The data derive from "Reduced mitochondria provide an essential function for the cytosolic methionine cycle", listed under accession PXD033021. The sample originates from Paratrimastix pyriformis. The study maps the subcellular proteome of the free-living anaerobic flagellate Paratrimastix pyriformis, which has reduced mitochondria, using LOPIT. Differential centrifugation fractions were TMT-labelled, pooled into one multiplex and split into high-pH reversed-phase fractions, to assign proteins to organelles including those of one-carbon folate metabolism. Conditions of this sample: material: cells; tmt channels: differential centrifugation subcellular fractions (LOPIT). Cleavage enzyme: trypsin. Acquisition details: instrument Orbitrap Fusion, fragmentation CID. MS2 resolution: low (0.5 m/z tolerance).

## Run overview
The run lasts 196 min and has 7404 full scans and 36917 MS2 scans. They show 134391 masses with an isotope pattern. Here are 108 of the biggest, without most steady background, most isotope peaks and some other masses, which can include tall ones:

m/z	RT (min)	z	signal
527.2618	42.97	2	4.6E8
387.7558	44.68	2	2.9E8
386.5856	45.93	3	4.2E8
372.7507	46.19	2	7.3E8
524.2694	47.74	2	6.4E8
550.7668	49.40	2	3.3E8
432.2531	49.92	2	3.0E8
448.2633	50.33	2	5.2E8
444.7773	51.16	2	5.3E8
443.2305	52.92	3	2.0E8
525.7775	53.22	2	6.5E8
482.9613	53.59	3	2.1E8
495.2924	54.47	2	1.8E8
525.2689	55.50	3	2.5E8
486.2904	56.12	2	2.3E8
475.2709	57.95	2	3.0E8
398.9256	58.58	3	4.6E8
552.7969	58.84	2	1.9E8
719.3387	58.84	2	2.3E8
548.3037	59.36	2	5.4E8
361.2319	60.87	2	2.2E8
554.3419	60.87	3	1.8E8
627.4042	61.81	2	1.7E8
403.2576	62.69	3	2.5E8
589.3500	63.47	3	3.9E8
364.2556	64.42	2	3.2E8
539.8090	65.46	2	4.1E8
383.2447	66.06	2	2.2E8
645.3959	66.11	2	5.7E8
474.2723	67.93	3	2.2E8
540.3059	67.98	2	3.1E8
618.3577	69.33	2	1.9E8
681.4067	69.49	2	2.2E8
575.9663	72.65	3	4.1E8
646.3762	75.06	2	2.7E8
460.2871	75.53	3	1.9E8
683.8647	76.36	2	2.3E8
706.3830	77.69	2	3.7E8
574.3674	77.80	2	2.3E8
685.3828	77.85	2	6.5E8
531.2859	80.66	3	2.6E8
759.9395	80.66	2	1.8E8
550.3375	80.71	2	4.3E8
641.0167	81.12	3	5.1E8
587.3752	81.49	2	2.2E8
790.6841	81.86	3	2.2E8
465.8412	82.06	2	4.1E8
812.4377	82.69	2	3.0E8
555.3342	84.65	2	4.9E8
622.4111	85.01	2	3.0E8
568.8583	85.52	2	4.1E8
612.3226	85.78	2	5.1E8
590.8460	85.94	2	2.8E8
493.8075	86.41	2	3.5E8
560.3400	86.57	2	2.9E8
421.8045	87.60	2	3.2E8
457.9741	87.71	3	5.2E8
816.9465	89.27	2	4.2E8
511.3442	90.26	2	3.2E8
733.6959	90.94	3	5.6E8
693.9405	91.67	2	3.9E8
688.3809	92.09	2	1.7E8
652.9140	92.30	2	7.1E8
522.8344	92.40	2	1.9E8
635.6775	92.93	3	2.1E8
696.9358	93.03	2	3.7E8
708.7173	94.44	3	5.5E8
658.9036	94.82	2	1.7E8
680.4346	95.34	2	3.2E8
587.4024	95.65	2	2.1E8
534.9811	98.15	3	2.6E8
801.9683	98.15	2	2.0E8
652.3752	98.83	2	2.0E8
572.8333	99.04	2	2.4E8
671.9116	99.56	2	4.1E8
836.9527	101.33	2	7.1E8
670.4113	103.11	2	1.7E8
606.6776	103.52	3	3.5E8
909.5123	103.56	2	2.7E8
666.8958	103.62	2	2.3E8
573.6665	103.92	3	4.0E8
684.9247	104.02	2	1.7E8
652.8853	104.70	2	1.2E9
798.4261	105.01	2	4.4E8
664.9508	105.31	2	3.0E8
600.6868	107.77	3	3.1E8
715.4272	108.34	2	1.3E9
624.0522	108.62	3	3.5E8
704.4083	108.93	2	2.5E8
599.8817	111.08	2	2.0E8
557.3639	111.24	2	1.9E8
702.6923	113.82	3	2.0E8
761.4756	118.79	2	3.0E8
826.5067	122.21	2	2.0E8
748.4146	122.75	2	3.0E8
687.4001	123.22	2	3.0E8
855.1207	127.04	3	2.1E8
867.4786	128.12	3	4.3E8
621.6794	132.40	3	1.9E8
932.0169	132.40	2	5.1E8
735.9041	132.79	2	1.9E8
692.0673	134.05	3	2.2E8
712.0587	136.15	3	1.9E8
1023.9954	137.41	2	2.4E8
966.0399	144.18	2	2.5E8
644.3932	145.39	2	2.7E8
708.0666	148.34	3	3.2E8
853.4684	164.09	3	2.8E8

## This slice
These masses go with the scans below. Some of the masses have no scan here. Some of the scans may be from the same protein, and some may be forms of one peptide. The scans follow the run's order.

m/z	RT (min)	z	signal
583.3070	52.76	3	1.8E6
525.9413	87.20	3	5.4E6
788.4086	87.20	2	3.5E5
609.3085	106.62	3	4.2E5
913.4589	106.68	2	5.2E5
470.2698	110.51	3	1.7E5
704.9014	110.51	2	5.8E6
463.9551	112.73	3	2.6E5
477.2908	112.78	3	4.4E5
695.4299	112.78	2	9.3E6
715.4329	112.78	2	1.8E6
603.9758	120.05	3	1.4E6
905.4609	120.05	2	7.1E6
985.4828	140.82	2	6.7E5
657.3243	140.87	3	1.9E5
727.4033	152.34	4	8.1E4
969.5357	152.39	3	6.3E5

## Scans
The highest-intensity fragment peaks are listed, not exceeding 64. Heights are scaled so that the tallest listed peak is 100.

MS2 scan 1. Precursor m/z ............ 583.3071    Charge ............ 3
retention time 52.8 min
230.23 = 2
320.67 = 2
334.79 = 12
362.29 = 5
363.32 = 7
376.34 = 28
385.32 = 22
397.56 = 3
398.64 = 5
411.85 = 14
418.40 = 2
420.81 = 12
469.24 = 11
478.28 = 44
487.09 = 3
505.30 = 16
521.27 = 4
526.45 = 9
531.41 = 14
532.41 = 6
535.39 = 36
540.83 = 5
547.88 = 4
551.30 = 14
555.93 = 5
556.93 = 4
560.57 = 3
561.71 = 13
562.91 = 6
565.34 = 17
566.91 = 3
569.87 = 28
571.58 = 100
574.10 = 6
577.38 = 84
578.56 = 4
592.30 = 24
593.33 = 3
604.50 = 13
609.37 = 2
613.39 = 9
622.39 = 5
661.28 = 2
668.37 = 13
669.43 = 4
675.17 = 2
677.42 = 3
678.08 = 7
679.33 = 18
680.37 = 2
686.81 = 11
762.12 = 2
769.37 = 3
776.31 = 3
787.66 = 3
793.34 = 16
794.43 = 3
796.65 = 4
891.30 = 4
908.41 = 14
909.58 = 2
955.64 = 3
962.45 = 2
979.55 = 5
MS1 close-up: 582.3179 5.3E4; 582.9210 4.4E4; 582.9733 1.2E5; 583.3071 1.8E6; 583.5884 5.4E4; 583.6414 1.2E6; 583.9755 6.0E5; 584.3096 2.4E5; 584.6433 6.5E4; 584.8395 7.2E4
What it could be:
1) [+229.1629]-MGLHTADNSSEK[+229.1629] | firm, 99%
Annotated peaks:
- 334.79: b4 2+
- 376.34: y1
- 385.32: b5 2+
- 411.85: b6-H2O 2+
- 420.81: b6 2+
- 469.24: b7-H2O 2+
- 478.28: b7 2+
- 505.30: y2
- 526.45: b8-H2O 2+
- 531.41: b3
- 532.41: b3 13C
- 535.39: b8 2+
- 540.83: y8 2+
- 569.87: b9-H2O 2+
- 577.38: parent-H2O 3+
- 592.30: y3
- 593.33: y3 13C
- 613.39: b10-H2O 2+
- 622.39: b10 2+
- 668.37: b4
- 669.43: b4 13C
- 679.33: y4
- 680.37: y4 13C
- 686.81: b11 2+
- 769.37: b5
- 793.34: y5
- 794.43: y5 13C
- 908.41: y6
- 909.58: y6 13C
- 979.55: y7

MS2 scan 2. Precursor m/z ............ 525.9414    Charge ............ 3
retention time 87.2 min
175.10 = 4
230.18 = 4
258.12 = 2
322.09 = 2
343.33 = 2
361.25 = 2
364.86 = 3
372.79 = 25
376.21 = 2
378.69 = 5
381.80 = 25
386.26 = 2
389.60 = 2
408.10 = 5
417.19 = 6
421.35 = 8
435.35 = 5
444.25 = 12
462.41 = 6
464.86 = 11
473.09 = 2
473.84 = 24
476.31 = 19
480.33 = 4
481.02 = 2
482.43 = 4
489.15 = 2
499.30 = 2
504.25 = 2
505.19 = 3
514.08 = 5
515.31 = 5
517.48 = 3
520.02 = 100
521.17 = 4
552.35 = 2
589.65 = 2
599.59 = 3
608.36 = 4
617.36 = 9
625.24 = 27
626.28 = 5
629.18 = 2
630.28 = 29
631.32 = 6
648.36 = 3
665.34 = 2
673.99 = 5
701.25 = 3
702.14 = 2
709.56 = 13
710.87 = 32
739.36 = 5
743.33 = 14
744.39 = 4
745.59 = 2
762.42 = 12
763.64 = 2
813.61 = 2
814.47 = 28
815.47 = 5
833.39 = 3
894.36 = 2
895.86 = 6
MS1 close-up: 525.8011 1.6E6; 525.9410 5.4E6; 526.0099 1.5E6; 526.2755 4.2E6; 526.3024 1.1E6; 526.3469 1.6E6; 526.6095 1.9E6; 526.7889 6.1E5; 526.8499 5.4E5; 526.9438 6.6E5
What it could be:
1) [+229.1629]-VGEDLAHTYWR | firm, 99%
Annotated peaks:
- 175.10: y1
- 381.80: y5 2+
- 386.26: b2
- 417.19: y6 2+
- 464.86: y7-H2O 2+
- 473.84: y7 2+
- 476.31: b7 2+
- 515.31: b3
- 520.02: parent-H2O 3+
- 625.24: y4
- 626.28: y4 13C
- 630.28: b4
- 631.32: b4 13C
- 743.33: b5
- 744.39: b5 13C
- 762.42: y5
- 814.47: b6
- 815.47: b6 13C
- 833.39: y6

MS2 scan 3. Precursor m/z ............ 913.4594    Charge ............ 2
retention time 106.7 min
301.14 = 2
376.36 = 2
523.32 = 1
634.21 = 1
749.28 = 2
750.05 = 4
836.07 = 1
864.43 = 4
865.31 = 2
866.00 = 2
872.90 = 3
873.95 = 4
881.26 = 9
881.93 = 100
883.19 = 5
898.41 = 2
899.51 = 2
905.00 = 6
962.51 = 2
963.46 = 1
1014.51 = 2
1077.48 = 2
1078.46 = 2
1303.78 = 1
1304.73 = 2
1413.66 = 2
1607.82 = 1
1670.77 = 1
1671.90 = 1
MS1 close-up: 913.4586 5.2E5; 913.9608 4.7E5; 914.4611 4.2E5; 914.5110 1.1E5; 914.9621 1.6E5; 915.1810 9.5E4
What it could be:
1) [+229.1629]-ALGYDDFYEM[+15.9949]K[+229.1629] | good, 90%
Annotated peaks:
- 376.36: y1
- 523.32: y2
- 749.28: b5
- 864.43: b6
- 865.31: b6 13C
- 1077.48: y6

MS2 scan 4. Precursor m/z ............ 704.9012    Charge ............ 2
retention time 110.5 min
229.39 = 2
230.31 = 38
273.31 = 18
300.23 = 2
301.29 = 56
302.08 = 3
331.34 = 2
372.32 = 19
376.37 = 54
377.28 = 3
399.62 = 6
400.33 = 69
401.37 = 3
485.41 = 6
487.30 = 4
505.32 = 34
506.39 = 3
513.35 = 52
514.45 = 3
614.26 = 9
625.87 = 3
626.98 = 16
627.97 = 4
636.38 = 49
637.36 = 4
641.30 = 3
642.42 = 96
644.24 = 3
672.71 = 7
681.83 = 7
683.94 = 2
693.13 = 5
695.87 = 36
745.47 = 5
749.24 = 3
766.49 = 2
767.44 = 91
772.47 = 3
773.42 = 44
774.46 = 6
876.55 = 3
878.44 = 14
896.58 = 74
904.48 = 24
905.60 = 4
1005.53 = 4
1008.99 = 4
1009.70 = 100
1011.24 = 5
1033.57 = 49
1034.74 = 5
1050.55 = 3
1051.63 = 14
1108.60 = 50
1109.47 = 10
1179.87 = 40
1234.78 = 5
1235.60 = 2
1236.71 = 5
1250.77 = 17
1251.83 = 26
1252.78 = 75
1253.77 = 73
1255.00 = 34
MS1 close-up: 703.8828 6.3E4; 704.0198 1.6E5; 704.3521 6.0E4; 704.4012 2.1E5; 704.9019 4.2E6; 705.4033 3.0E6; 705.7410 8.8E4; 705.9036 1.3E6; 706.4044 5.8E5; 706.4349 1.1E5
What it could be:
1) [+229.1629]-AVLEMMEK[+229.1629] | firm, 99%
Annotated peaks:
- 273.31: a1
- 301.29: b1
- 372.32: a2
- 376.37: y1
- 377.28: y1 13C
- 400.33: b2
- 401.37: b2 13C
- 485.41: a3
- 487.30: y2-H2O
- 505.32: y2
- 506.39: y2 13C
- 513.35: b3
- 514.45: b3 13C
- 636.38: y3
- 637.36: y3 13C
- 642.42: b4
- 695.87: parent-H2O 2+
- 745.47: a5
- 767.44: y4
- 773.42: b5
- 774.46: b5 13C
- 876.55: a6
- 878.44: y5-H2O
- 896.58: y5
- 904.48: b6
- 905.60: b6 13C
- 1005.53: a7
- 1009.70: y6
- 1033.57: b7
- 1034.74: b7 13C
- 1108.60: y7
- 1109.47: y7 13C

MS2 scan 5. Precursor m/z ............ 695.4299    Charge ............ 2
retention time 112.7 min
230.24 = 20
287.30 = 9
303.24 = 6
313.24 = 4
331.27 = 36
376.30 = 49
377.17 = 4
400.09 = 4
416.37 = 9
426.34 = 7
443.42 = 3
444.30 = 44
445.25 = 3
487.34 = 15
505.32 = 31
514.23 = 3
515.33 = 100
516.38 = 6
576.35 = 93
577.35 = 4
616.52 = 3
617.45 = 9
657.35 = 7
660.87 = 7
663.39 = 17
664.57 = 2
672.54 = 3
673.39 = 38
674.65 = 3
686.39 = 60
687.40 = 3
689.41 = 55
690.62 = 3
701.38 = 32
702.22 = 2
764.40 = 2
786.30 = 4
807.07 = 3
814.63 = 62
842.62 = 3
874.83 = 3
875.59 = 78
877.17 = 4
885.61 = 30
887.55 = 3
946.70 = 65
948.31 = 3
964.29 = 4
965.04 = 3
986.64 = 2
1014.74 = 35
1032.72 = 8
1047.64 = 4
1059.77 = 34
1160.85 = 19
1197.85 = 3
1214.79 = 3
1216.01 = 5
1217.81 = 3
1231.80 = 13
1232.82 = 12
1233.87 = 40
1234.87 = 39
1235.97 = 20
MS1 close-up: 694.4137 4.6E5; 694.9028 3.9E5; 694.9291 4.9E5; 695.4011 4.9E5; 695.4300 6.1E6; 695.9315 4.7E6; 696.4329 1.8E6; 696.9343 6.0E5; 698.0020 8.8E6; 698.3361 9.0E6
What it could be:
1) [+229.1629]-TLAWIAEK[+229.1629] | firm, 99%
Annotated peaks:
- 303.24: a1
- 331.27: b1
- 376.30: y1
- 377.17: y1 13C
- 416.37: a2
- 426.34: b2-H2O
- 444.30: b2
- 445.25: b2 13C
- 487.34: a3 or y2-H2O
- 505.32: y2
- 515.33: b3
- 516.38: b3 13C
- 576.35: y3
- 577.35: y3 13C
- 672.54: y4-NH3
- 686.39: parent-H2O 2+
- 689.41: y4
- 701.38: b4
- 702.22: b4 13C
- 814.63: b5
- 875.59: y5
- 885.61: b6
- 946.70: y6
- 986.64: a7
- 1014.74: b7
- 1059.77: y7

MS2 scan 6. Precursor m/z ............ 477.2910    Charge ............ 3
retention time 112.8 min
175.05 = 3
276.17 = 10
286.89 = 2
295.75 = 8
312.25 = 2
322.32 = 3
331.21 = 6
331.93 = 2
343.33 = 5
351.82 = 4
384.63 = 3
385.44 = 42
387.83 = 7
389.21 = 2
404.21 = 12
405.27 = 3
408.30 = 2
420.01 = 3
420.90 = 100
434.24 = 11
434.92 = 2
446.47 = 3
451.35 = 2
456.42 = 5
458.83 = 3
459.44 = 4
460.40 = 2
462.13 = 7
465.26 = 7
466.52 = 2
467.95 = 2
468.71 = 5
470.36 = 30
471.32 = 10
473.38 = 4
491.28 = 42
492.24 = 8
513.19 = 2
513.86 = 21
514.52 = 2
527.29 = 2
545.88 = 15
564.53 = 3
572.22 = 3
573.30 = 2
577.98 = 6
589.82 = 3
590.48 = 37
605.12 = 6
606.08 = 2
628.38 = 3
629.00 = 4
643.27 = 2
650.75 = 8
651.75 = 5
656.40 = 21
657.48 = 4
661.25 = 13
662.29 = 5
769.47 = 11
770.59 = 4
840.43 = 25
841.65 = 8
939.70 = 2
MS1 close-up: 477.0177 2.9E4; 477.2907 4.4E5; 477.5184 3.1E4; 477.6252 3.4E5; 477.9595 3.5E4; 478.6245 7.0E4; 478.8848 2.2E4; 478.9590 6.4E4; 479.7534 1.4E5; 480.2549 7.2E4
What it could be:
1) [+229.1629]-ILAELAVSQTR | firm, 99%
Annotated peaks:
- 175.05: y1
- 276.17: y2
- 295.75: y5 2+
- 331.21: y6 2+
- 343.33: b1
- 385.44: b5 2+
- 387.83: y7 2+
- 404.21: y3
- 405.27: y3 13C
- 420.90: b6 2+
- 456.42: b2
- 470.36: b7 2+
- 491.28: y4
- 492.24: y4 13C
- 513.86: b8 2+
- 527.29: b3
- 577.98: b9 2+
- 590.48: y5
- 656.40: b4
- 657.48: b4 13C
- 661.25: y6
- 662.29: y6 13C
- 769.47: b5
- 770.59: b5 13C
- 840.43: b6
- 939.70: b7

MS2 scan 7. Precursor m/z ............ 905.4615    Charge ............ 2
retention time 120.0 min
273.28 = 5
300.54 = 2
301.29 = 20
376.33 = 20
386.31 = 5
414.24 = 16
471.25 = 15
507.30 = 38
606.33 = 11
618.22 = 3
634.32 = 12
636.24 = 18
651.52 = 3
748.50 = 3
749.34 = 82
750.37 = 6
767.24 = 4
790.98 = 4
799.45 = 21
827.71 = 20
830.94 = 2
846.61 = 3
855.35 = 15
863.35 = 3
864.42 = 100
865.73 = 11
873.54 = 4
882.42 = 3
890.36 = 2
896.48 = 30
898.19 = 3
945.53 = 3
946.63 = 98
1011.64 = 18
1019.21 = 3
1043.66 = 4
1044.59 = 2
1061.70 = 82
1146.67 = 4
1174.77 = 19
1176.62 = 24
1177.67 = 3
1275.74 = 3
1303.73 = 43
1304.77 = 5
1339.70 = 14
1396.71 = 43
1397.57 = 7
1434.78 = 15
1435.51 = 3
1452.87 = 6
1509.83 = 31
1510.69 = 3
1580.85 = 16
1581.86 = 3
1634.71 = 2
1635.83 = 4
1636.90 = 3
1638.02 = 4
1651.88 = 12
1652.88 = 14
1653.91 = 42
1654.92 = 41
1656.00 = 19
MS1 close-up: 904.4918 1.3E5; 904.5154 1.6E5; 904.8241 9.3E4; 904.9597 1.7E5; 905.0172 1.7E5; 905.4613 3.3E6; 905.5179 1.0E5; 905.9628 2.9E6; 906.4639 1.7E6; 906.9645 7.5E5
Against scan 3, the neutral mass is about 16.00 Da lighter. Recurring here: scan 3's b5, b6 and y1. Shifted by that mass: that scan's y2 to 507.30, y6 to 1061.70.
What it could be:
1) [+229.1629]-ALGYDDFYEMK[+229.1629] | firm, 99%
Annotated peaks:
- 273.28: a1
- 301.29: b1
- 376.33: y1
- 386.31: a2
- 414.24: b2
- 471.25: b3
- 507.30: y2
- 606.33: a4
- 634.32: b4
- 636.24: y3
- 749.34: b5
- 750.37: b5 13C
- 799.45: y4
- 846.61: b6-H2O
- 864.42: b6
- 896.48: parent-H2O 2+
- 946.63: y5
- 1011.64: b7
- 1043.66: y6-H2O
- 1061.70: y6
- 1146.67: a8
- 1174.77: b8
- 1176.62: y7
- 1177.67: y7 13C
- 1275.74: a9
- 1303.73: b9
- 1304.77: b9 13C
- 1339.70: y8
- 1396.71: y9
- 1397.57: y9 13C
- 1434.78: b10
- 1509.83: y10
- 1510.69: y10 13C

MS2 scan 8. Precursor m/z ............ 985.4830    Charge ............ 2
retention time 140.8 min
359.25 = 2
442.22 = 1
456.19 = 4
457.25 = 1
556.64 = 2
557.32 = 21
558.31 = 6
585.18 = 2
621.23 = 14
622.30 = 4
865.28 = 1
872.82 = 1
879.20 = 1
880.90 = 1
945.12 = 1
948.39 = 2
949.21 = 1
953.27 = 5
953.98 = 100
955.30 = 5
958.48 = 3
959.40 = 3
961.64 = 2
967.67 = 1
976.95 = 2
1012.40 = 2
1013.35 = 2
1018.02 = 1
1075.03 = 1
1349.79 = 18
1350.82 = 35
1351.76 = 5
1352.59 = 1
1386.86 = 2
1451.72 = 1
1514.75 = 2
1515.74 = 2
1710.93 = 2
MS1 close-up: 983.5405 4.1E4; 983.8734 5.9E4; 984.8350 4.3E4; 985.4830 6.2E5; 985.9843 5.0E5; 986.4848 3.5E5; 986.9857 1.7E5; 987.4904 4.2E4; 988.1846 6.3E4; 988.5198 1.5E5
What it could be:
1) [+229.1629]-EM[+15.9949]DPFFPFEEAPLR | good, 90%
Annotated peaks:
- 456.19: y4
- 457.25: y4 13C
- 585.18: y5
- 621.23: b3
- 622.30: b3 13C
- 958.48: y8
- 1349.79: y11
- 1514.75: b10
- 1515.74: b10 13C

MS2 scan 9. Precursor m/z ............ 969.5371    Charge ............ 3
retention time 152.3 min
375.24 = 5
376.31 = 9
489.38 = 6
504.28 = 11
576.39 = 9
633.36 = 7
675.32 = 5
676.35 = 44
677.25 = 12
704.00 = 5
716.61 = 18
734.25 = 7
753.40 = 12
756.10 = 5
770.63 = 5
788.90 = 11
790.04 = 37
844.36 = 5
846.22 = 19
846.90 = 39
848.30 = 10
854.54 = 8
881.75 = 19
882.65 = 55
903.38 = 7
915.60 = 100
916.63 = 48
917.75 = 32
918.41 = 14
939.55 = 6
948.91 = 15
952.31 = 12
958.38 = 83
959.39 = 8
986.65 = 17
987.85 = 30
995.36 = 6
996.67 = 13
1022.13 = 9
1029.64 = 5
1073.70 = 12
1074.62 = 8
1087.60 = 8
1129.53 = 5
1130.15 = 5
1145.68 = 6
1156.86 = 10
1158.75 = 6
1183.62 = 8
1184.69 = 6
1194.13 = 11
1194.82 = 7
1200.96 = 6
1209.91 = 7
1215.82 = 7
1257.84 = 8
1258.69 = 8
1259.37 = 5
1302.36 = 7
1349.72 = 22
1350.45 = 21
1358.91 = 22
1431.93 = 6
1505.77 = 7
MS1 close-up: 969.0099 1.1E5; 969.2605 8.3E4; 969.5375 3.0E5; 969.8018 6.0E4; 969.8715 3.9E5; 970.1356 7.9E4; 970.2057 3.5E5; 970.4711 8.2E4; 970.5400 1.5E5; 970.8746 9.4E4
What it could be:
1) [+229.1629]-LGYIPAGQSEDAFIAASAPELSLK[+229.1629] | good, 90%
Annotated peaks:
- 376.31: y1
- 489.38: y2
- 576.39: y3
- 676.35: b4
- 677.25: b4 13C
- 716.61: b12 2+
- 790.04: b13 2+
- 844.36: b6
- 846.90: b14 2+
- 915.60: y6
- 916.63: y6 13C
- 939.55: y16 2+
- 952.31: b17-H2O 2+
- 986.65: y7
- 996.67: b18 2+
- 1029.64: b8
- 1073.70: y8
- 1074.62: y8 13C
- 1209.91: b22 2+
- 1215.82: y10
- 1431.93: b12

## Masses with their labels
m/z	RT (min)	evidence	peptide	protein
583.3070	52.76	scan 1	[+229.1629]-MGLHTADNSSEK[+229.1629]	Oligoendopeptidase f (A0ABQ8UMJ6)
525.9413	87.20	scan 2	[+229.1629]-VGEDLAHTYWR	Oligoendopeptidase f (A0ABQ8UMJ6)
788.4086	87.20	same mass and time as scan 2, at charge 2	[+229.1629]-VGEDLAHTYWR	Oligoendopeptidase f (A0ABQ8UMJ6)
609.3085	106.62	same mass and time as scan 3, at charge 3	[+229.1629]-ALGYDDFYEM[+15.9949]K[+229.1629]	Oligoendopeptidase f (A0ABQ8UMJ6)
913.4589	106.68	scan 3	[+229.1629]-ALGYDDFYEM[+15.9949]K[+229.1629]	Oligoendopeptidase f (A0ABQ8UMJ6)
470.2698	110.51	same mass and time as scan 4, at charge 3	[+229.1629]-AVLEMMEK[+229.1629]	Oligoendopeptidase f (A0ABQ8UMJ6)
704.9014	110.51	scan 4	[+229.1629]-AVLEMMEK[+229.1629]	Oligoendopeptidase f (A0ABQ8UMJ6)
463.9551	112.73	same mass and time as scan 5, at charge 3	[+229.1629]-TLAWIAEK[+229.1629]	Oligoendopeptidase f (A0ABQ8UMJ6)
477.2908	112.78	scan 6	[+229.1629]-ILAELAVSQTR	Oligoendopeptidase f (A0ABQ8UMJ6)
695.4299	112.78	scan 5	[+229.1629]-TLAWIAEK[+229.1629]	Oligoendopeptidase f (A0ABQ8UMJ6)
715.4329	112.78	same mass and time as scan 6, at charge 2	[+229.1629]-ILAELAVSQTR	Oligoendopeptidase f (A0ABQ8UMJ6)
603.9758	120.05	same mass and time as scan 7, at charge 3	[+229.1629]-ALGYDDFYEMK[+229.1629]	Oligoendopeptidase f (A0ABQ8UMJ6)
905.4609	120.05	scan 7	[+229.1629]-ALGYDDFYEMK[+229.1629]	Oligoendopeptidase f (A0ABQ8UMJ6)
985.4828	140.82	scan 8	[+229.1629]-EM[+15.9949]DPFFPFEEAPLR	Oligoendopeptidase f (A0ABQ8UMJ6)
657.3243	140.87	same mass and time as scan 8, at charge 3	[+229.1629]-EM[+15.9949]DPFFPFEEAPLR	Oligoendopeptidase f (A0ABQ8UMJ6)
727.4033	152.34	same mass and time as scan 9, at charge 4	[+229.1629]-LGYIPAGQSEDAFIAASAPELSLK[+229.1629]	Oligoendopeptidase f (A0ABQ8UMJ6)
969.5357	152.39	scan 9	[+229.1629]-LGYIPAGQSEDAFIAASAPELSLK[+229.1629]	Oligoendopeptidase f (A0ABQ8UMJ6)

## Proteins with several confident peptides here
- Scans 1, 2, 3, 4, 5, 6, 7, 8 and 9: 8 peptides of Oligoendopeptidase f (PAPYR_5209, A0ABQ8UMJ6). These scans cover residues 31-42, 78-85, 120-143, 184-194, 224-231, 253-266, 574-584 and 600-610 of its 716 residues.